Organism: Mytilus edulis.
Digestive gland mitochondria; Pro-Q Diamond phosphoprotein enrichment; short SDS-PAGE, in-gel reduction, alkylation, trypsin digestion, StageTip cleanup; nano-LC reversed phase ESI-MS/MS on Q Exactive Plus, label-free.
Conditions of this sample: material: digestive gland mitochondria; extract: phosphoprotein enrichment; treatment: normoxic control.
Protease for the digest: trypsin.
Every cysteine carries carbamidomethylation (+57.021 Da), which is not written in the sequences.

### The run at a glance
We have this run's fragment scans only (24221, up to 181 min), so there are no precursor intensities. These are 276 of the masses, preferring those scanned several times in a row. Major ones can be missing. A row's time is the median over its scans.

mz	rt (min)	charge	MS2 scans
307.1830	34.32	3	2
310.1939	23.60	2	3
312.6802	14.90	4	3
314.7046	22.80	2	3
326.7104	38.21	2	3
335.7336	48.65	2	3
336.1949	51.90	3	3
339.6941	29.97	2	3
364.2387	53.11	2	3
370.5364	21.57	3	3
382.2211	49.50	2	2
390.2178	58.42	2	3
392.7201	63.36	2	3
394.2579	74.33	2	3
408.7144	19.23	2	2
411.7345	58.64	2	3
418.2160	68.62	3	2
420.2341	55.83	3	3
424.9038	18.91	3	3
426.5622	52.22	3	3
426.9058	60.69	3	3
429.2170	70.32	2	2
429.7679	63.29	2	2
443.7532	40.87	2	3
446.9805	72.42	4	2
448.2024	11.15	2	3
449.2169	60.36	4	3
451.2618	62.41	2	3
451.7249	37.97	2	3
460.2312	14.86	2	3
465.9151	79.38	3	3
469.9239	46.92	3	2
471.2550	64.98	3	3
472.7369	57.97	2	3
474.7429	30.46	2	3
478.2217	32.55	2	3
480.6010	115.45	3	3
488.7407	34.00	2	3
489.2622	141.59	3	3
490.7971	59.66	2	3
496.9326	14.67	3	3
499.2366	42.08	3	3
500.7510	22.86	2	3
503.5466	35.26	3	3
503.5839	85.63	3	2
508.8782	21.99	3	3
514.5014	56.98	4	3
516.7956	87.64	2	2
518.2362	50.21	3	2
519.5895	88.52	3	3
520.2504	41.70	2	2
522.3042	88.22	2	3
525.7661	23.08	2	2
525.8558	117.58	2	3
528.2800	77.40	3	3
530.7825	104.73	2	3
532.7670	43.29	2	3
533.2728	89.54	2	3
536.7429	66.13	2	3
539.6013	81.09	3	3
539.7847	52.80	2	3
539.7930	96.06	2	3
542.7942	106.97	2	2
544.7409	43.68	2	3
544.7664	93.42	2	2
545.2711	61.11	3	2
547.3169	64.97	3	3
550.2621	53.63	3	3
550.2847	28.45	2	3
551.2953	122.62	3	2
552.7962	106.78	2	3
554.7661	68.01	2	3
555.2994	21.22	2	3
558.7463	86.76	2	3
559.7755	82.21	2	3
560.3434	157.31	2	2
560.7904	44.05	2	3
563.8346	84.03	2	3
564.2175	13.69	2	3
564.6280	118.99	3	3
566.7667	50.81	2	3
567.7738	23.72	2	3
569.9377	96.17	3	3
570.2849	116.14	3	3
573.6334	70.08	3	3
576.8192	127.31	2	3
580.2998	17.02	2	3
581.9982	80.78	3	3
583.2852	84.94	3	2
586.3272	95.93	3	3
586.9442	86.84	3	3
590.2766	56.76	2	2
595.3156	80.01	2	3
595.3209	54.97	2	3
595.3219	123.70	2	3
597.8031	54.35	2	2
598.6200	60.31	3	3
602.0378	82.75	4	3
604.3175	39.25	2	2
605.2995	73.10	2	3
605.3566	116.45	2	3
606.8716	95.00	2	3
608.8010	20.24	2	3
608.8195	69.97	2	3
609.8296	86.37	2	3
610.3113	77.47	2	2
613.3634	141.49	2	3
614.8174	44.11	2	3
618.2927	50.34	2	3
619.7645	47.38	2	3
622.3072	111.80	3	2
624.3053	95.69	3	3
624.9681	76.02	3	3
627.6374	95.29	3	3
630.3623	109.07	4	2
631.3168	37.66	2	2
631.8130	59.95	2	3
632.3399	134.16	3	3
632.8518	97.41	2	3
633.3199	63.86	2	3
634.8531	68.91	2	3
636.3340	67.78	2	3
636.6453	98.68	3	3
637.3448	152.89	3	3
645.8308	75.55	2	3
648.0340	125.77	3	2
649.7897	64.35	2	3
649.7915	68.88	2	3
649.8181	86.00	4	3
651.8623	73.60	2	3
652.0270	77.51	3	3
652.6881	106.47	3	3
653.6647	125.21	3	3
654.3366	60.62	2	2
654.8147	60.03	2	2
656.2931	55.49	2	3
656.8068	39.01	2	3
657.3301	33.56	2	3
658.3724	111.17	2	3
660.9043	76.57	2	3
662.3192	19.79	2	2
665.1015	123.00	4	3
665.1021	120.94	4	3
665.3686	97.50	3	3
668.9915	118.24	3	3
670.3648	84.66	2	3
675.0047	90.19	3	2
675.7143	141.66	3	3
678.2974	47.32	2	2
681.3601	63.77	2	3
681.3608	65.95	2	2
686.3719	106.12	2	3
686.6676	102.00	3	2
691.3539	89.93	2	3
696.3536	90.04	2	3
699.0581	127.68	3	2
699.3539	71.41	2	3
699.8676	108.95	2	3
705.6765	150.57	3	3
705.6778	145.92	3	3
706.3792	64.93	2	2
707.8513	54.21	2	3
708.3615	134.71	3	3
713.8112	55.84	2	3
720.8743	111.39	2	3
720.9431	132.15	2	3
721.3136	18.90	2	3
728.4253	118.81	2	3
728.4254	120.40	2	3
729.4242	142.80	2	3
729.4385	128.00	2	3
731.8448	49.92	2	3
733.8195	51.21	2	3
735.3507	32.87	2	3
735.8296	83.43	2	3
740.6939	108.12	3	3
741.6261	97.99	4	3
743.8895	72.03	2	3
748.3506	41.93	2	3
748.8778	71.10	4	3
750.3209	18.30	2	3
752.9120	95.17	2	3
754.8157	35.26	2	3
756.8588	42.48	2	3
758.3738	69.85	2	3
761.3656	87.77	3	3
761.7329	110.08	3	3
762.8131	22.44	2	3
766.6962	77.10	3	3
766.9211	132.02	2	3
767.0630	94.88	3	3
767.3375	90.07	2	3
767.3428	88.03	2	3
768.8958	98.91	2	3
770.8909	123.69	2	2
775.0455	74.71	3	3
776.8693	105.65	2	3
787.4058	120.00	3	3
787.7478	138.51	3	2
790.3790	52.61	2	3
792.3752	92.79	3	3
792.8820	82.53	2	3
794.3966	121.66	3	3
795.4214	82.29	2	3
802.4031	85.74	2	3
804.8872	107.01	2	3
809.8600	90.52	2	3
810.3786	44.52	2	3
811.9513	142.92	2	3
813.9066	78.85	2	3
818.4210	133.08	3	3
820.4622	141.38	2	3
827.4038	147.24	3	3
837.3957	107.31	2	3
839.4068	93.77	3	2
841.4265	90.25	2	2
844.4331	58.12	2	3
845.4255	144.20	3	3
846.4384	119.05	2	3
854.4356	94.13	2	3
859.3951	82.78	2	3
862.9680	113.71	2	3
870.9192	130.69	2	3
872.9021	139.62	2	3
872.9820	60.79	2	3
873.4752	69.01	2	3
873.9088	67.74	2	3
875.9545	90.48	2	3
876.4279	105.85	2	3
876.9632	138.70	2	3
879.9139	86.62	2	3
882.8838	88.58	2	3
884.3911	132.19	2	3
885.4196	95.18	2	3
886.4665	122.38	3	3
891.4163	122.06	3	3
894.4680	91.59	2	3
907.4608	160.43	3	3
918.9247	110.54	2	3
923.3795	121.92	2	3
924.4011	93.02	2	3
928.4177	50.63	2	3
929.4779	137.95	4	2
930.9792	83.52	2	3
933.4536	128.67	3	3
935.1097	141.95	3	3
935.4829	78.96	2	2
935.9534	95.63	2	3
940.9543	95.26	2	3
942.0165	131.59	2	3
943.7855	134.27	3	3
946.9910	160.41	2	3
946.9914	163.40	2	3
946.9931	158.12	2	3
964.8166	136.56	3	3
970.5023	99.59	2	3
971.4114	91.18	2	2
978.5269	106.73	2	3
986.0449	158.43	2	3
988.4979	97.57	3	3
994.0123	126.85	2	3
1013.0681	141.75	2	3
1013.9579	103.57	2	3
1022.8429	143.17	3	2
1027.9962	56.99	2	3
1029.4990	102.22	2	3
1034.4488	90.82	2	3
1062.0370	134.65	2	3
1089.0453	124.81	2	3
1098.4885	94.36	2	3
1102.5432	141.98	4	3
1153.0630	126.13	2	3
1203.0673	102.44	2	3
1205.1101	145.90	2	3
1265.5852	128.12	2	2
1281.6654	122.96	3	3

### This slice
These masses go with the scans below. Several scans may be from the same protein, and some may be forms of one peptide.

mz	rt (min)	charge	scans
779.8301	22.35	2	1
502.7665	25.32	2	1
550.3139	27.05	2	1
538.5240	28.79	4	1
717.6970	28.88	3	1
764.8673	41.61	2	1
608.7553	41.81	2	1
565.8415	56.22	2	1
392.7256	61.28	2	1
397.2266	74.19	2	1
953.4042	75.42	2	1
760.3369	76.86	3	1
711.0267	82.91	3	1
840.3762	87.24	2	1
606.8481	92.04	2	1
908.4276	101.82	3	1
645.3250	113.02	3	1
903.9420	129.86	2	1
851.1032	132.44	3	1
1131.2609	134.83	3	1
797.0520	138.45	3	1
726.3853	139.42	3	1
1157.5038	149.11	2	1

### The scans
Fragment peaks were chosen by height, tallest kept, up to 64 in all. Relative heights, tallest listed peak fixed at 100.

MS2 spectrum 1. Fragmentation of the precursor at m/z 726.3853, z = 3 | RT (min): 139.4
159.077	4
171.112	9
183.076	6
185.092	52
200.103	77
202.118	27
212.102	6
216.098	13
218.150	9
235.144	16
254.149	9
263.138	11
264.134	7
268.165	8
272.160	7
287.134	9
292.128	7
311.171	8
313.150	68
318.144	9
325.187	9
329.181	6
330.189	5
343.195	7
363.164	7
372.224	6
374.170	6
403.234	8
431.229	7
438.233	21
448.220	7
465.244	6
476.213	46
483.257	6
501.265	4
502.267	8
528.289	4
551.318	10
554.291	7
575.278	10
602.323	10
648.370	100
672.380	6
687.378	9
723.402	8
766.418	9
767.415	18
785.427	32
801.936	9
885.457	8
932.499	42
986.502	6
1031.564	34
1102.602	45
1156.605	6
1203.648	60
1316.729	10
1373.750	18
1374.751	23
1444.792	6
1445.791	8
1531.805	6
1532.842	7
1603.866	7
Fragment annotation: 218.150: y2, 438.233: y4, 551.318: y5, 648.370: y6, 785.427: y7, 932.499: y8, 1031.564: y9, 1102.602: y10, 1203.648: y11, 602.323: y11^2, 1316.729: y12, 1373.750: y13, 687.378: y13^2, 1444.792: y14, 766.418: y15^2, 801.936: y16^2, 185.092: b2, 313.150: b3, 476.213: b4, 575.278: b5, 448.220: a4, 159.077: int. AS, 171.112: int. VA, 200.103: int. AQ, 216.098: int. SAG, 235.144: int. YV-CO, 254.149: int. GLT-H2O, 263.138: int. YV, 264.134: int. QY-CO, 268.165: int. PIG, 272.160: int. GLT, 287.134: int. ASAG, 292.128: int. QY, 329.181: int. VASA, 343.195: int. AGLT, 363.164: int. AQY, 431.229: int. PIGY, 502.267: int. PIGYA, 1374.751: y13 iso1, 1445.791: y14 iso1
Assignment: [+42.0106]-AAQYVASAGLTAVFHPIGYAK
Conf.: near certain
From: MTCH (MEDL_12121, A0A8S3QQS7)

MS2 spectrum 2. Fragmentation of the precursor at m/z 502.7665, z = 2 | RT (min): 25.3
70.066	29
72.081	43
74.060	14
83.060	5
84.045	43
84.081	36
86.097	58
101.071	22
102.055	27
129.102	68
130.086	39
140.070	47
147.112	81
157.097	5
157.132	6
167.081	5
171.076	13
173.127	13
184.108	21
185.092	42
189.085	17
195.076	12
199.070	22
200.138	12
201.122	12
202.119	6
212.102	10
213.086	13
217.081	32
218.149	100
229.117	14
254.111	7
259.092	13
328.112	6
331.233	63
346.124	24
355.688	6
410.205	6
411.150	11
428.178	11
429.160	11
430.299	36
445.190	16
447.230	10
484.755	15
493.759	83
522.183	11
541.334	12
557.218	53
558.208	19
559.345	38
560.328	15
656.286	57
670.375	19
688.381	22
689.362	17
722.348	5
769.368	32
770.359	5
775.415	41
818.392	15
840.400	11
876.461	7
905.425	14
Fragment annotation: 147.112: y1, 218.149: y2, 331.233: y3, 430.299: y4, 559.345: y5, 688.381: y6, 775.415: y7, 876.461: y8, 129.102: y1-H2O, 130.086: y1-NH3, 200.138: y2-H2O, 201.122: y2-NH3, 541.334: y5-H2O, 670.375: y6-H2O, 212.102: b2-H2O, 213.086: b2-NH3, 428.178: b4-H2O, 429.160: b4-NH3, 557.218: b5-H2O, 558.208: b5-NH3, 656.286: b6-H2O, 769.368: b7-H2O, 770.359: b7-NH3, 840.400: b8-H2O, 101.071: a1, 202.119: a2, 493.759: p-H2O^2, 171.076: int. TS-H2O, 189.085: int. TS, 199.070: int. SE-H2O, 217.081: int. SE, 229.117: int. EV, 259.092: int. EE, 328.112: int. SEE-H2O, 346.124: int. SEE, 445.190: int. SEEV, 72.081: V immonium, 74.060: T immonium, 84.045: E-H2O immonium, 84.081: K-NH3 immonium, 86.097: L/I immonium, 102.055: E immonium
Assignment: QTSEEVLAK
Conf.: near certain
From: MTCH (MEDL_12121, A0A8S3QQS7)

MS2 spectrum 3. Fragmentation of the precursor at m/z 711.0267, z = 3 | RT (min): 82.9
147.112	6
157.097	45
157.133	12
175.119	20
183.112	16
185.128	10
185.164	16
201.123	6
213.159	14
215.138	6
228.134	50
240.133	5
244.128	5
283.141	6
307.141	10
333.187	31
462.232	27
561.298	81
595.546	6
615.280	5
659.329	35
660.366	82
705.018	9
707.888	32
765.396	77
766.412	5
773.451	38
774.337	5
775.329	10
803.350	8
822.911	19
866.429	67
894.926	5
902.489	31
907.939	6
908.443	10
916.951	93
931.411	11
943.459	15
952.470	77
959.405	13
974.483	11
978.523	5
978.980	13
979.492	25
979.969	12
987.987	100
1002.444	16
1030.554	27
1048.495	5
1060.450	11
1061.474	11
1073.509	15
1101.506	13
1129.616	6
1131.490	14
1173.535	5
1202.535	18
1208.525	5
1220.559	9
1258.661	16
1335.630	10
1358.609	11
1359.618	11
Fragment annotation: 175.119: y1, 333.187: y3, 462.232: y4, 561.298: y5, 660.366: y6, 773.451: y7, 902.489: y8, 1030.554: y9, 1129.616: y10, 1258.661: y11, 707.888: y12^2, 765.396: y13^2, 822.911: y14^2, 866.429: y15^2, 916.951: y16^2, 952.470: y17^2, 987.987: y18^2, 157.097: b2, 228.134: b3, 1002.444: b10, 1101.506: b11, 1358.609: b13, 943.459: b18^2, 978.980: b19^2, 907.939: y16-H2O^2, 908.443: y16-NH3^2, 705.018: p-H2O^3, 185.164: int. LV-CO, 213.159: int. LV, 244.128: int. AAT, 1359.618: b13 iso1
Assignment: GVAATSDDREVQELVVESAR
Conf.: near certain
From: TLN (MEDL_3174, A0A8S3Q0V7)

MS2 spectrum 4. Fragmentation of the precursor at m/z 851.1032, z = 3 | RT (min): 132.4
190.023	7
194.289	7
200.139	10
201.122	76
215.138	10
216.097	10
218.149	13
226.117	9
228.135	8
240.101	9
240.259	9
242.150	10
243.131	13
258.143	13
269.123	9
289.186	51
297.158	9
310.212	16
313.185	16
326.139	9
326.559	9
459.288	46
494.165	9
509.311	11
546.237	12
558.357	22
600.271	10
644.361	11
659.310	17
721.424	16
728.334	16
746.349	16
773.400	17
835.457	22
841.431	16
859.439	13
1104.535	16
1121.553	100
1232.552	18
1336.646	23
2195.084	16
Fragment annotation: 218.149: y2, 289.186: y3, 459.288: y5, 558.357: y6, 721.424: y7, 835.457: y8, 1121.553: y11, 1336.646: y13, 201.122: b2, 258.143: b3, 746.349: b8, 859.439: b9, 200.139: y2-H2O, 1104.535: y11-NH3, 600.271: b7-H2O, 728.334: b8-H2O, 841.431: b9-H2O, 215.138: int. LT, 216.097: int. SQ, 242.150: int. QL, 313.185: int. AQL
Assignment: TVGSAMAQLLTAASQGNDNYVGIAAK
Conf.: very likely
From: TLN (MEDL_3174, A0A8S3Q0V7)

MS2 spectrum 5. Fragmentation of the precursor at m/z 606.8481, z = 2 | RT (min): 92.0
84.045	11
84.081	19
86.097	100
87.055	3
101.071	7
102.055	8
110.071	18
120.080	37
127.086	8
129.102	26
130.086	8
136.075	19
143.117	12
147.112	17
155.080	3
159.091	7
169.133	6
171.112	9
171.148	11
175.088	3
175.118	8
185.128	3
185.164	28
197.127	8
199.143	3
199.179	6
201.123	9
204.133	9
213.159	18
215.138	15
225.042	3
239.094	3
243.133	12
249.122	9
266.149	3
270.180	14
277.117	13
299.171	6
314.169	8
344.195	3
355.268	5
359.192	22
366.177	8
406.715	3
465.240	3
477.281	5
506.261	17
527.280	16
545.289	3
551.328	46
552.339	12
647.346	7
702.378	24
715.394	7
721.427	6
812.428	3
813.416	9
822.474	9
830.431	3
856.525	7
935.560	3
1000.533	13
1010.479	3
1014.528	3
Fragment annotation: 147.112: y1, 359.192: y3, 506.261: y4, 702.378: y6, 830.431: y7, 1000.533: y9, 213.159: b2, 270.180: b3, 129.102: y1-H2O, 130.086: y1-NH3, 812.428: y7-H2O, 813.416: y7-NH3, 406.715: y7-H2O^2, 185.164: a2, 143.117: int. LG-CO, 169.133: int. PV-CO, 171.112: int. LG, 197.127: int. PV, 299.171: int. GIQ, 344.195: int. PVF, 84.045: Q-NH3 immonium, 84.081: K-NH3 immonium, 86.097: L/I immonium, 101.071: Q immonium, 120.080: F immonium
Assignment: VLGIQPVFPDK
Conf.: very likely
From: Peroxisome biogenesis factor 2 (MEDL_61867, A0A8S3V8V6)

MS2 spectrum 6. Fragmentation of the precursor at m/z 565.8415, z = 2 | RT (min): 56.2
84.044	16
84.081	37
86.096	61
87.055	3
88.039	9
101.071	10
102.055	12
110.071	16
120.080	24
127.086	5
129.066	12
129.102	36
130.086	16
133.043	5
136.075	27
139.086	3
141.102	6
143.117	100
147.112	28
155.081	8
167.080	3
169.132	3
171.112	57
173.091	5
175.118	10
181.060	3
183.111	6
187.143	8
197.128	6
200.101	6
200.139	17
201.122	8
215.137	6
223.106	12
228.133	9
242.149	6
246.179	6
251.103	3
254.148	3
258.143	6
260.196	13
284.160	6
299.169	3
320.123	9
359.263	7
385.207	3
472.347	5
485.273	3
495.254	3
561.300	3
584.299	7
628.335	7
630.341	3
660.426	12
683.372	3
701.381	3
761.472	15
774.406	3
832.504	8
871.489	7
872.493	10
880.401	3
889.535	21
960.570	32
Fragment annotation: 147.112: y1, 260.196: y2, 359.263: y3, 472.347: y4, 660.426: y6, 761.472: y7, 832.504: y8, 889.535: y9, 960.570: y10, 171.112: b2, 242.149: b3, 299.169: b4, 871.489: b10, 129.102: y1-H2O, 130.086: y1-NH3, 143.117: a2, 101.071: int. AG-CO, 129.066: int. AG, 155.081: int. AT-H2O, 173.091: int. AT, 187.143: int. TL-CO, 197.128: int. TL-H2O, 200.101: int. AGA, 215.137: int. TL, 228.133: int. VAG, 84.081: K-NH3 immonium, 86.096: L/I immonium
Assignment: AVAGATSTLVLK
Conf.: near certain
From: TLN (MEDL_3174, A0A8S3Q0V7)

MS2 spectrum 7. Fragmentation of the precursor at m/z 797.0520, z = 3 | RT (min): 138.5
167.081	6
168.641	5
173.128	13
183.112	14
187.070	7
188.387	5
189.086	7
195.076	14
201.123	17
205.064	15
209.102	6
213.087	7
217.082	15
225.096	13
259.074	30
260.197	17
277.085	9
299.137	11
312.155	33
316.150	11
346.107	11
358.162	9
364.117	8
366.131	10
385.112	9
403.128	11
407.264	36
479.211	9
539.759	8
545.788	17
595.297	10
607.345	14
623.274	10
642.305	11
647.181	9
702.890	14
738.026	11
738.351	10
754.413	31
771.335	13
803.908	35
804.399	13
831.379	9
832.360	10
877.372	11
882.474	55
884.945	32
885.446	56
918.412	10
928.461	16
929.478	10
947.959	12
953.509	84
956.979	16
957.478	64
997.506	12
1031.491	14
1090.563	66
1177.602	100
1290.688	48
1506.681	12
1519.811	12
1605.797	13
Fragment annotation: 260.197: y2, 407.264: y3, 607.345: y5, 754.413: y6, 882.474: y8, 953.509: y9, 1090.563: y10, 545.788: y10^2, 1177.602: y11, 1290.688: y12, 884.945: y16^2, 928.461: y17^2, 956.979: y18^2, 201.123: b2, 947.959: y18-H2O^2, 183.112: b2-H2O, 312.155: b3-H2O, 918.412: b18-H2O^2, 173.128: a2, 189.086: int. SE-CO, 205.064: int. M[+15.9949]G, 209.102: int. HA, 217.082: int. SE, 225.096: int. SH, 259.074: int. EM[+15.9949]-H2O, 277.085: int. EM[+15.9949], 316.150: int. SDL, 346.107: int. SEM[+15.9949]-H2O, 364.117: int. SEM[+15.9949], 366.131: int. YSD, 479.211: int. YSDL, 885.446: y16^2 iso1
Assignment: ISEM[+15.9949]GSYSDLISHAGAFAEFLK
Conf.: near certain
From: ABCC3 (MEDL_1952, A0A8S3PTP3)

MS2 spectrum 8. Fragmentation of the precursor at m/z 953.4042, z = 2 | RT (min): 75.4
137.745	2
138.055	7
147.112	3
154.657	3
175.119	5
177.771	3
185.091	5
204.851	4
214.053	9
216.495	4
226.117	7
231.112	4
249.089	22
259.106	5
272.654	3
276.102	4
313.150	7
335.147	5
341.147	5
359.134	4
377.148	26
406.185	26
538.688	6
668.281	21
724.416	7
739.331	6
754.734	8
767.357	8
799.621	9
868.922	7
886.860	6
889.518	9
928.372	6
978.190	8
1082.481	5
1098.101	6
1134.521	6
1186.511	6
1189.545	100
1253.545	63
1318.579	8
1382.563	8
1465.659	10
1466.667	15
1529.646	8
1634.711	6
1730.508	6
Fragment annotation: 175.119: y1, 335.147: y2, 406.185: y3, 668.281: y5, 767.357: y6, 1253.545: y10, 1382.563: y11, 1529.646: y12, 249.089: b2, 377.148: b3, 1189.545: y10-CH4SO, 1318.579: y11-CH4SO, 185.091: b2-CH4SO, 313.150: b3-CH4SO, 359.134: b3-H2O, 341.147: int. EPN
Assignment: TM[+15.9949]QFEPNM[+15.9949]QVFDACR
Conf.: near certain
From: TLN (MEDL_3174, A0A8S3Q0V7)

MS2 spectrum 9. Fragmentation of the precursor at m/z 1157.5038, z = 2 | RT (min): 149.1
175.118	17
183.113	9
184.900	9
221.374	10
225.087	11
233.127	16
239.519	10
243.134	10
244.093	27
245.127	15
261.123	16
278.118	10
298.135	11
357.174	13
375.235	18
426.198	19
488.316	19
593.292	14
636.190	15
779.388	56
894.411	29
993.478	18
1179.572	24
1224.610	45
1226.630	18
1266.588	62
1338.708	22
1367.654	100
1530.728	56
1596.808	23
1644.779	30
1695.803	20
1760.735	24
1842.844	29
Fragment annotation: 175.118: y1, 375.235: y3, 488.316: y4, 779.388: y6, 894.411: y7, 993.478: y8, 1179.572: y9, 1266.588: y10, 1367.654: y11, 1530.728: y12, 1644.779: y13, 261.123: b2, 233.127: a2, 245.127: int. PF
Assignment: YPFM[+15.9949]DNYTSWVDCMLSLR
Conf.: near certain
From: MTCH (MEDL_12121, A0A8S3QQS7)

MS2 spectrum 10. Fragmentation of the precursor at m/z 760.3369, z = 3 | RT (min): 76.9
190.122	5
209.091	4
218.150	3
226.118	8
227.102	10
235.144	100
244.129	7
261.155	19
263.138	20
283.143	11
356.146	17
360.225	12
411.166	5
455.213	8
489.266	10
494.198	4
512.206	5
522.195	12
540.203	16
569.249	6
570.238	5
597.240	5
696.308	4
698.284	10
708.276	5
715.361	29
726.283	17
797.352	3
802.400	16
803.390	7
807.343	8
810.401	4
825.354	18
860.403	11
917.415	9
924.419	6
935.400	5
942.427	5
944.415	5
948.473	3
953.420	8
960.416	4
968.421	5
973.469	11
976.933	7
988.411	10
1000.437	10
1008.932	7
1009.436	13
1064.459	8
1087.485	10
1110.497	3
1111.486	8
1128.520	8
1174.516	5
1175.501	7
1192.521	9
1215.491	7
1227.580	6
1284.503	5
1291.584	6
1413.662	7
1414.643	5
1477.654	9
Fragment annotation: 261.155: y2, 360.225: y3, 489.266: y4, 715.361: y6, 802.400: y7, 917.415: y8, 1064.459: y9, 1192.521: y10, 1291.584: y11, 1477.654: y12, 944.415: y16^2, 1008.932: y17^2, 263.138: b2, 988.411: b8, 1087.485: b9, 244.129: y2-NH3, 1128.520: y10-CH4SO, 1174.516: y10-H2O, 1175.501: y10-NH3, 1227.580: y11-CH4SO, 1413.662: y12-CH4SO, 935.400: y16-H2O^2, 976.933: y17-CH4SO^2, 1000.437: y17-NH3^2, 235.144: a2, 960.416: a8, 209.091: int. PE-H2O, 227.102: int. PE, 356.146: int. PEE, 455.213: int. PEEV, 1009.436: y17^2 iso1
Assignment: YVEDASHWVQM[+15.9949]DSPEEVNK
Conf.: near certain
From: EPHX4 (MEDL_55303, A0A8S3ULQ1)

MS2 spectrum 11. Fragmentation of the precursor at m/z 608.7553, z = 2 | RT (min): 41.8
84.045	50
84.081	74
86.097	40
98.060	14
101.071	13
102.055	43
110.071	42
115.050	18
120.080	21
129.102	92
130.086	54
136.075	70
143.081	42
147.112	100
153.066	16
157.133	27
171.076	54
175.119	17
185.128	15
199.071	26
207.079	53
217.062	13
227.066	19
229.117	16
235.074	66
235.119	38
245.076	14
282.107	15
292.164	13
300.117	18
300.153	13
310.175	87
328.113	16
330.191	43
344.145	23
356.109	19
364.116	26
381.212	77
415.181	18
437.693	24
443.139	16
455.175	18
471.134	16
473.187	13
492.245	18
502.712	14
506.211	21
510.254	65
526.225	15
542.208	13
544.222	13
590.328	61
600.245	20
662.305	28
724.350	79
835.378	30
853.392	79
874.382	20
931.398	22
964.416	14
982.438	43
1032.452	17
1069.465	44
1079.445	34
Fragment annotation: 147.112: y1, 310.175: y2, 381.212: y3, 510.254: y4, 724.350: y6, 853.392: y7, 982.438: y8, 1069.465: y9, 235.074: b2, 364.116: b3, 129.102: y1-H2O, 130.086: y1-NH3, 292.164: y2-H2O, 492.245: y4-H2O, 835.378: y7-H2O, 964.416: y8-H2O, 171.076: b2-CH4SO, 217.062: b2-H2O, 300.117: b3-CH4SO, 207.079: a2, 600.245: p-NH3^2, 227.066: int. ED-H2O, 229.117: int. VE, 245.076: int. ED, 300.153: int. VEA, 344.145: int. EDV, 415.181: int. DVEA, 473.187: int. EEDV, 84.045: E-H2O immonium, 84.081: K-NH3 immonium, 102.055: E immonium, 136.075: Y immonium
Assignment: M[+15.9949]SEEDVEAYK
Conf.: near certain
From: EPHX4 (MEDL_55303, A0A8S3ULQ1)

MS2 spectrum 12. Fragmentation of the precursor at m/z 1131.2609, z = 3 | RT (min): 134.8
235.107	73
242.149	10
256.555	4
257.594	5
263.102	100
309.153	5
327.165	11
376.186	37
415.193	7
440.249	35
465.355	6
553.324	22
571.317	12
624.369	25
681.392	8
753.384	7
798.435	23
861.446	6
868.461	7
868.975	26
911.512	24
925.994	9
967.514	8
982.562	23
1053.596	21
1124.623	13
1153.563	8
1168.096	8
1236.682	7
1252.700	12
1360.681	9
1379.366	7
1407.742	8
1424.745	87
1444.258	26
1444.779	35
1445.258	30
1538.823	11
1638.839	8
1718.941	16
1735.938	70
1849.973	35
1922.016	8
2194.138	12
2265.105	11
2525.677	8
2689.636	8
Fragment annotation: 571.317: y5, 798.435: y7, 911.512: y8, 982.562: y9, 1053.596: y10, 1124.623: y11, 1252.700: y12, 1424.745: y14, 1735.938: y17, 868.461: y17^2, 1849.973: y18, 1168.096: y24^2, 1444.258: y30^2, 263.102: b2, 376.186: b3, 235.107: a2, 242.149: int. IQ, 327.165: int. PASA, 440.249: int. PASAL
Assignment: DFIQPASALIAASNAANPTIGDQAAALNLSHTVK as its M+1 isotope
Conf.: very likely
From: TLN (MEDL_3174, A0A8S3Q0V7)

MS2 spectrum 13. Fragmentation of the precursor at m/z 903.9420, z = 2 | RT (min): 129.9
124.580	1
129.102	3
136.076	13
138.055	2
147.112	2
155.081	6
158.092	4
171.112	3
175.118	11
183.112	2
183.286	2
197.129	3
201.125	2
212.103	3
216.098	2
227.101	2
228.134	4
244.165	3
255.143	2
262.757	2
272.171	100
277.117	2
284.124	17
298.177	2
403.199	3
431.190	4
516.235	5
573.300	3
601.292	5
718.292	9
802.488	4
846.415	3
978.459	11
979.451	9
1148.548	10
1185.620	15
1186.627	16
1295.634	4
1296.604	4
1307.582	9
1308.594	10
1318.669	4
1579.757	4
Fragment annotation: 175.118: y1, 272.171: y2, 516.235: y4, 718.292: y6, 978.459: y8, 1148.548: y10, 1295.634: y11, 228.134: b2, 158.092: y1-NH3, 255.143: y2-NH3, 155.081: int. PG, 171.112: int. GL, 183.112: int. LS-H2O, 201.125: int. LS, 212.103: int. NP, 277.117: int. EF, 284.124: int. PGE, 431.190: int. PGEF
Assignment: INPGEFGLFLSDEDPR as its M+1 isotope
Conf.: near certain
From: TLN (MEDL_3174, A0A8S3Q0V7)

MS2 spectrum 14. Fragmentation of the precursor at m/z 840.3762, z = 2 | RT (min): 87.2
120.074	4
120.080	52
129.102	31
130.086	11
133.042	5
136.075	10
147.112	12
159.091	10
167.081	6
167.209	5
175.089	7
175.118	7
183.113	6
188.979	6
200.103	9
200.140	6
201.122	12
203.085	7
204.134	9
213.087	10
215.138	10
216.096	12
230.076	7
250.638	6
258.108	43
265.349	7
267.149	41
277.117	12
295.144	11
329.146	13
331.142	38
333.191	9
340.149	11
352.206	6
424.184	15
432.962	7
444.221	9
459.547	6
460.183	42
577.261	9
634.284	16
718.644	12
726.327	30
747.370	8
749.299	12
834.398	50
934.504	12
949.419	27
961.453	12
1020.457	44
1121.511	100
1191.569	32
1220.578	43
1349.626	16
Fragment annotation: 147.112: y1, 333.191: y2, 577.261: y4, 634.284: y5, 747.370: y6, 834.398: y7, 949.419: y8, 1020.457: y9, 1121.511: y10, 1220.578: y11, 1349.626: y12, 203.085: b2, 331.142: b3, 460.183: b4, 129.102: y1-H2O, 130.086: y1-NH3, 444.221: y3-H2O, 175.089: a2, 183.113: int. VT-H2O, 200.103: int. AQ, 201.122: int. VT, 258.108: int. QE, 329.146: int. AQE, 159.091: W immonium
Assignment: MAQEVTADSLGDEWK
Conf.: very likely
From: 40S ribosomal protein S6 (MEDL_10260, A0A8S3QFE6)

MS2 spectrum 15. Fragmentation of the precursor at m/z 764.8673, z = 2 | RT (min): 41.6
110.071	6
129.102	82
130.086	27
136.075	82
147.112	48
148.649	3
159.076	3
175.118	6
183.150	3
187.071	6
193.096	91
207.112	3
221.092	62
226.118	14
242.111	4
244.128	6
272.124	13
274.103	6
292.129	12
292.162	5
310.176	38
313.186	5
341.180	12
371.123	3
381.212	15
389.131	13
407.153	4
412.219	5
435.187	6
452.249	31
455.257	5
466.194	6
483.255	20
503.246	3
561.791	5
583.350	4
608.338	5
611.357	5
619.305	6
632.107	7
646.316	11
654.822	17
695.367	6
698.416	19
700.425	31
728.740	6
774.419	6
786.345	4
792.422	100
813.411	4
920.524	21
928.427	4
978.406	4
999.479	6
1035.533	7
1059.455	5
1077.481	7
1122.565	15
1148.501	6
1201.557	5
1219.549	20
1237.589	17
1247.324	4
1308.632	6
Fragment annotation: 147.112: y1, 310.176: y2, 381.212: y3, 452.249: y4, 608.338: y6, 695.367: y7, 792.422: y8, 920.524: y9, 1035.533: y10, 1122.565: y11, 561.791: y11^2, 1237.589: y12, 619.305: y12^2, 1308.632: y13, 654.822: y13^2, 221.092: b2, 292.129: b3, 407.153: b4, 978.406: b10, 1077.481: b11, 1148.501: b12, 1219.549: b13, 129.102: y1-H2O, 130.086: y1-NH3, 292.162: y2-H2O, 774.419: y8-H2O, 646.316: y13-NH3^2, 1059.455: b11-H2O, 1201.557: b13-H2O, 193.096: a2, 159.076: int. AD-CO, 187.071: int. AD, 242.111: int. PSG, 244.128: int. DK, 274.103: int. ADS, 313.186: int. KPS, 341.180: int. DKP, 389.131: int. ADSD, 412.219: int. PSGVA, 483.255: int. PSGVAA, 136.075: Y immonium
Assignment: GYADSDKPSGVAAYK
Conf.: near certain
From: EPHX4 (MEDL_55303, A0A8S3ULQ1)

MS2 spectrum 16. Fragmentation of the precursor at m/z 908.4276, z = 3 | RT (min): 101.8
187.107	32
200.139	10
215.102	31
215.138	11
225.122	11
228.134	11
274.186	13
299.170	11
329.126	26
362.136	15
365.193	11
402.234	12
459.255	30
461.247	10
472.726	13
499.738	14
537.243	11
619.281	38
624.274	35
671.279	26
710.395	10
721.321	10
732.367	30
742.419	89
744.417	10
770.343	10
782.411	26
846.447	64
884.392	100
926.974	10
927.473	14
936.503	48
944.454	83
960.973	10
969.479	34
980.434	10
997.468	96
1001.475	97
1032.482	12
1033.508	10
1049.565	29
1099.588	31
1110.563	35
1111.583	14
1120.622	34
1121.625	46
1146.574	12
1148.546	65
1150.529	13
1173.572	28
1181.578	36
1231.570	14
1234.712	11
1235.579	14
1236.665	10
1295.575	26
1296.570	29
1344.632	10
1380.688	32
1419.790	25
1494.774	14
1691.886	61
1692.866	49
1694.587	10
Fragment annotation: 274.186: y2, 782.411: y6, 1099.588: y9, 1236.665: y10, 1380.688: y12, 1691.886: y15, 846.447: y15^2, 960.973: y17^2, 1181.578: y21^2, 215.102: b2, 362.136: b3, 187.107: a2, 329.126: int. PAC, 671.279: int. PACLND
Assignment: DVM[+15.9949]PACLNDPTLGSHGFIHLEEVR
Conf.: very likely
From: EPHX4 (MEDL_55303, A0A8S3ULQ1)
Likely co-fragmented peptide: ELGLNNDITNM[+15.9949]AGGAIALGHPLAASGAR (3+, m/z 907.47): 461.247: y5, 742.419: y8, 936.503: y10, 1120.622: y12

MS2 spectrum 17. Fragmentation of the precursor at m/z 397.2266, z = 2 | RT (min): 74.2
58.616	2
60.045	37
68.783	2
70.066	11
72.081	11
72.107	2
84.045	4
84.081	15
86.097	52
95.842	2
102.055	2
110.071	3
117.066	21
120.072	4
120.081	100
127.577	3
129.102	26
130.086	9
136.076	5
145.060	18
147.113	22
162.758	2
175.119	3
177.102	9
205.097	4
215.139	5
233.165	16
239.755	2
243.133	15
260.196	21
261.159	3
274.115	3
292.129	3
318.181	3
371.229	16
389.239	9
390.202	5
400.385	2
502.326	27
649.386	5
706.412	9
Fragment annotation: 147.113: y1, 260.196: y2, 389.239: y3, 502.326: y4, 649.386: y5, 706.412: y6, 145.060: b2, 292.129: b3, 129.102: y1-H2O, 130.086: y1-NH3, 371.229: y3-H2O, 274.115: b3-H2O, 60.045: a1, 117.066: a2, 177.102: int. GF-CO, 205.097: int. GF, 215.139: int. LE-CO, 233.165: int. FL-CO, 243.133: int. LE, 261.159: int. FL, 318.181: int. GFL, 390.202: int. FLE, 84.045: E-H2O immonium, 84.081: K-NH3 immonium, 86.097: L/I immonium, 102.055: E immonium, 120.081: F immonium
Assignment: SGFLELK
Conf.: near certain
From: TLN (MEDL_3174, A0A8S3Q0V7)

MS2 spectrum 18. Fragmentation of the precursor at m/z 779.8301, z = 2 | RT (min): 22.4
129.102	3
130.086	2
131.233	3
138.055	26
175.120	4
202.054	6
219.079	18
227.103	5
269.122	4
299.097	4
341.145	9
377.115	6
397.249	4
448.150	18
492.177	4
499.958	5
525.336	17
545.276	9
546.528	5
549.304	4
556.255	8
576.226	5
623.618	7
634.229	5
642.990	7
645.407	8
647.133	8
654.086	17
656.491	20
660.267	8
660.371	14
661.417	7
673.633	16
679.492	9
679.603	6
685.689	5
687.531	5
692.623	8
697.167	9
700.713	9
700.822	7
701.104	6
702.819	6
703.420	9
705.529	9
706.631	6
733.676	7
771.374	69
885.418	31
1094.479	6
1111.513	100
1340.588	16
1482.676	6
Fragment annotation: 175.120: y1, 545.276: y4, 771.374: y6, 885.418: y7, 1111.513: y9, 556.255: y9^2, 1340.588: y11, 219.079: b2, 448.150: b4, 1094.479: y9-NH3, 269.122: b3-CH4SO, 227.103: int. PE, 341.145: int. PEN, 377.115: int. M[+15.9949]ND
Assignment: AM[+15.9949]NDPENPENQQR
Conf.: near certain
From: TLN (MEDL_3174, A0A8S3Q0V7)

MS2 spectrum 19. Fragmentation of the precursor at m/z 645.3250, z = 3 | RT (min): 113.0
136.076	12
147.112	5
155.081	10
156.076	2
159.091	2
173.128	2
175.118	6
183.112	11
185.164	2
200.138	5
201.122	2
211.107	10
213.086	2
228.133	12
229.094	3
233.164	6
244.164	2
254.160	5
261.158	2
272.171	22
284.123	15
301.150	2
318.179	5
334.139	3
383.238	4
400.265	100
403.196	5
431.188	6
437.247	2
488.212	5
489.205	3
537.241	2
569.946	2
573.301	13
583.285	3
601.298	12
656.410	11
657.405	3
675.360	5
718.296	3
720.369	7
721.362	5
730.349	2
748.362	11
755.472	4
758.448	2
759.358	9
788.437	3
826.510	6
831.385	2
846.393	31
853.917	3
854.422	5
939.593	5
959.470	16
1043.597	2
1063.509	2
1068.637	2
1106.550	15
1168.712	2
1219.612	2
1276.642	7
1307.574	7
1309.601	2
Fragment annotation: 147.112: y1, 400.265: y3, 759.358: y6, 846.393: y7, 959.470: y8, 1106.550: y9, 1219.612: y10, 1276.642: y11, 853.917: y15^2, 228.133: b2, 383.238: y3-NH3, 211.107: b2-NH3, 200.138: a2, 155.081: int. PG, 173.128: int. LS-CO, 183.112: int. LS-H2O, 201.122: int. LS, 213.086: int. DP, 233.164: int. LF-CO, 254.160: int. PR, 261.158: int. LF, 284.123: int. PGE, 318.179: int. FGL, 334.139: int. GEF, 431.188: int. PGEF, 488.212: int. PGEFG, 601.298: int. PGEFGL, 854.422: y15^2 iso1
Assignment: INPGEFGLFLSDEDPRK
Conf.: near certain
From: TLN (MEDL_3174, A0A8S3Q0V7)

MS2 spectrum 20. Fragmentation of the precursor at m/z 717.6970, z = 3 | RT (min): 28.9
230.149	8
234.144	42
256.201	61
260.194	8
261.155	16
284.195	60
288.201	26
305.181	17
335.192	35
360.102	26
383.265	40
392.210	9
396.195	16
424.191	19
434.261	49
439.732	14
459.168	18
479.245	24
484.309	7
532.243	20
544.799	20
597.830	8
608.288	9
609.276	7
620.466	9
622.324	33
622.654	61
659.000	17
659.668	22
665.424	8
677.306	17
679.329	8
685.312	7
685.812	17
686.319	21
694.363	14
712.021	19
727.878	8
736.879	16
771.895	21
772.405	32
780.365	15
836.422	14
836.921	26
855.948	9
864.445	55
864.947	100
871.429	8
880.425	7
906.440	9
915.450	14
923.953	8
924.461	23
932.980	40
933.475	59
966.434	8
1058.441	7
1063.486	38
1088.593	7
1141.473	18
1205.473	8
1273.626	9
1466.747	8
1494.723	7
Fragment annotation: 234.144: y2, 305.181: y3, 392.210: y4, 479.245: y5, 608.288: y6, 679.329: y7, 780.365: y8, 966.434: y10, 1063.486: y11, 532.243: y11^2, 1273.626: y13, 771.895: y15^2, 864.445: y17^2, 932.980: y18^2, 622.324: y18^3, 424.191: b4, 609.276: b6, 439.732: b8^2, 1088.593: b10, 544.799: b10^2, 736.879: b14^2, 772.405: b15^2, 836.921: b16^2, 880.425: b17^2, 923.953: b18^2, 924.461: y18-NH3^2, 727.878: b14-H2O^2, 871.429: b17-H2O^2, 915.450: b18-NH3^2, 396.195: a4, 712.021: p-NH3^3, 622.654: y18^3 iso1, 864.947: y17^2 iso1, 933.475: y18^2 iso1
Assignment: SAQHGQLRPLPGETAESSASK
Conf.: near certain
From: TLN (MEDL_3174, A0A8S3Q0V7)

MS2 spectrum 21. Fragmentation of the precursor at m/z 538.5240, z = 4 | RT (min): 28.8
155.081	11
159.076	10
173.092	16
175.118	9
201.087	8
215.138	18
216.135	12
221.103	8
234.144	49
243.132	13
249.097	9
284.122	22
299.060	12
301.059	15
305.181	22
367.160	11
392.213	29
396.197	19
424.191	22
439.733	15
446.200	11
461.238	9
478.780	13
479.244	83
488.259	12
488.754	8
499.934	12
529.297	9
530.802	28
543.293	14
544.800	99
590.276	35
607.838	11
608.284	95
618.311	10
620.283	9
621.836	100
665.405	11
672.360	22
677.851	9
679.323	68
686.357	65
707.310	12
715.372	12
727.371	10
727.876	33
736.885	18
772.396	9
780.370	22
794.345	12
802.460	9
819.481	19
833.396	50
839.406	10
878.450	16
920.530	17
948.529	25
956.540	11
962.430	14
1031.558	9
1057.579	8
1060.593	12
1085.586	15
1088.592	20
The same neutral mass as scan 20, in a different charge state and at about the same time. The peaks in common include that scan's b15^2, y2, y3, y4, y5, y6, y7 and y8.
Fragment annotation: 234.144: y2, 305.181: y3, 392.213: y4, 479.244: y5, 608.284: y6, 679.323: y7, 780.370: y8, 715.372: y14^2, 159.076: b2, 424.191: b4, 878.450: b8, 439.733: b8^2, 488.259: b9^2, 1088.592: b10, 544.800: b10^2, 621.836: b12^2, 686.357: b13^2, 736.885: b14^2, 772.396: b15^2, 216.135: y2-H2O, 461.238: y5-H2O, 590.276: y6-H2O, 446.200: y9-H2O^2, 677.851: b13-NH3^2, 727.876: b14-H2O^2, 396.197: a4, 1060.593: a10, 155.081: int. PG, 173.092: int. TA, 201.087: int. AE, 284.122: int. PGE
Assignment: SAQHGQLRPLPGETAESSASK
Conf.: near certain
From: TLN (MEDL_3174, A0A8S3Q0V7)

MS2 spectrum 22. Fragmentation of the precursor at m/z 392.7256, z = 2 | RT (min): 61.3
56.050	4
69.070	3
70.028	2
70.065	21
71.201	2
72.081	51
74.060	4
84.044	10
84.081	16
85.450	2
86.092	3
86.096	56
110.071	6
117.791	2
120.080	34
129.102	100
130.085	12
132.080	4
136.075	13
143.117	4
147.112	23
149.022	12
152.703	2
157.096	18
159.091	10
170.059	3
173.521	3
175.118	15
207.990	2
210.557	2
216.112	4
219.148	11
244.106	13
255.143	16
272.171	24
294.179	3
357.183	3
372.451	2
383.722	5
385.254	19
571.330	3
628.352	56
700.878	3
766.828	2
Fragment annotation: 175.118: y1, 272.171: y2, 385.254: y3, 571.330: y4, 628.352: y5, 157.096: b2, 255.143: y2-NH3, 129.102: a2, 383.722: p-H2O^2, 216.112: int. GW-CO, 244.106: int. GW, 70.065: P immonium, 72.081: V immonium, 86.096: L/I immonium, 159.091: W immonium
Assignment: GVGWIPR
Conf.: near certain
From: PTGER4 (MEDL_31330, A0A8S3SAD7)

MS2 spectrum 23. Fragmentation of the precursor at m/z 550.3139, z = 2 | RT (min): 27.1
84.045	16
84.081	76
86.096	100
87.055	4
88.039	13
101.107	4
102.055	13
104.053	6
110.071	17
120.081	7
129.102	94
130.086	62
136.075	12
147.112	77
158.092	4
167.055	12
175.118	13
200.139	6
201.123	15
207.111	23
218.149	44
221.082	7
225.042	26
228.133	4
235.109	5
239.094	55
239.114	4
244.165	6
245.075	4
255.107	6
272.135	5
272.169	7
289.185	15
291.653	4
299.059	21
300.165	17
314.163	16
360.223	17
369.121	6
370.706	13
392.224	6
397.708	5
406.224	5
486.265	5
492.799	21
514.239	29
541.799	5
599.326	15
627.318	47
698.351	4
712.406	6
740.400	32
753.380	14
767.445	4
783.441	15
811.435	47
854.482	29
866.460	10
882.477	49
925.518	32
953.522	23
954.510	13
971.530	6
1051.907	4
Fragment annotation: 147.112: y1, 218.149: y2, 289.185: y3, 360.223: y4, 492.799: y9^2, 272.135: b2, 514.239: b4, 627.318: b5, 314.163: b5^2, 740.400: b6, 370.706: b6^2, 811.435: b7, 406.224: b7^2, 882.477: b8, 953.522: b9, 129.102: y1-H2O, 130.086: y1-NH3, 200.139: y2-H2O, 201.123: y2-NH3, 255.107: b2-NH3, 397.708: b7-NH3^2, 88.039: a1, 599.326: a5, 712.406: a6, 783.441: a7, 854.482: a8, 925.518: a9, 541.799: p-NH3^2, 228.133: int. NI, 84.045: Q-NH3 immonium, 84.081: K-NH3 immonium, 86.096: L/I immonium, 87.055: N immonium, 101.107: K immonium
Assignment: DRQNIIAAAK
Conf.: near certain
From: TLN (MEDL_3174, A0A8S3Q0V7)

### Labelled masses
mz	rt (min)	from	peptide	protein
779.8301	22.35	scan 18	AM[+15.9949]NDPENPENQQR	TLN (A0A8S3Q0V7)
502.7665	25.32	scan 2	QTSEEVLAK	MTCH (A0A8S3QQS7)
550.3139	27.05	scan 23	DRQNIIAAAK	TLN (A0A8S3Q0V7)
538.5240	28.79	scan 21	SAQHGQLRPLPGETAESSASK	TLN (A0A8S3Q0V7)
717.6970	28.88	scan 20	SAQHGQLRPLPGETAESSASK	TLN (A0A8S3Q0V7)
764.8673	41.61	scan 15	GYADSDKPSGVAAYK	EPHX4 (A0A8S3ULQ1)
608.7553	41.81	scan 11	M[+15.9949]SEEDVEAYK	EPHX4 (A0A8S3ULQ1)
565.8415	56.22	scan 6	AVAGATSTLVLK	TLN (A0A8S3Q0V7)
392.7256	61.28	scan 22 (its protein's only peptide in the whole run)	GVGWIPR	PTGER4 (A0A8S3SAD7) (rests on one peptide)
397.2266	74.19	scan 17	SGFLELK	TLN (A0A8S3Q0V7)
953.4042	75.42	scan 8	TM[+15.9949]QFEPNM[+15.9949]QVFDACR	TLN (A0A8S3Q0V7)
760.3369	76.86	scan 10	YVEDASHWVQM[+15.9949]DSPEEVNK	EPHX4 (A0A8S3ULQ1)
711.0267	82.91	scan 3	GVAATSDDREVQELVVESAR	TLN (A0A8S3Q0V7)
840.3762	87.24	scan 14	MAQEVTADSLGDEWK	40S ribosomal protein S6 (A0A8S3QFE6)
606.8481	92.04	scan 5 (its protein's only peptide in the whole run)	VLGIQPVFPDK	Peroxisome biogenesis factor 2 (A0A8S3V8V6) (rests on one peptide)
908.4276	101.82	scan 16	DVM[+15.9949]PACLNDPTLGSHGFIHLEEVR	EPHX4 (A0A8S3ULQ1)
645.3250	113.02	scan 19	INPGEFGLFLSDEDPRK	TLN (A0A8S3Q0V7)
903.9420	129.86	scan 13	INPGEFGLFLSDEDPR as its M+1 isotope	TLN (A0A8S3Q0V7)
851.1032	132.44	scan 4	TVGSAMAQLLTAASQGNDNYVGIAAK	TLN (A0A8S3Q0V7)
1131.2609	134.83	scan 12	DFIQPASALIAASNAANPTIGDQAAALNLSHTVK as its M+1 isotope	TLN (A0A8S3Q0V7)
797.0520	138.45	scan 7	ISEM[+15.9949]GSYSDLISHAGAFAEFLK	ABCC3 (A0A8S3PTP3)
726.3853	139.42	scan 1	[+42.0106]-AAQYVASAGLTAVFHPIGYAK	MTCH (A0A8S3QQS7)
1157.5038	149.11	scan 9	YPFM[+15.9949]DNYTSWVDCMLSLR	MTCH (A0A8S3QQS7)

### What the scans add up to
- Scans 1, 2 and 9: 3 peptides of MTCH (MEDL_12121, A0A8S3QQS7). These scans cover residues 2-22, 123-131 and 251-268 of its 303 residues.
- Scans 3, 4, 6, 8, 12, 13, 17, 18, 19, 20, 21 and 23: 11 peptides of TLN (MEDL_3174, A0A8S3Q0V7). These scans cover residues 18-32, 46-62, 260-266, 590-599, 633-644, 886-919, 964-984, 991-1016, 1031-1050 and 1066-1078 of its 1574 residues.
- Scans 10, 11, 15 and 16: 4 peptides of EPHX4 (MEDL_55303, A0A8S3ULQ1). These scans cover residues 24-47, 94-108, 227-236 and 302-320 of its 328 residues.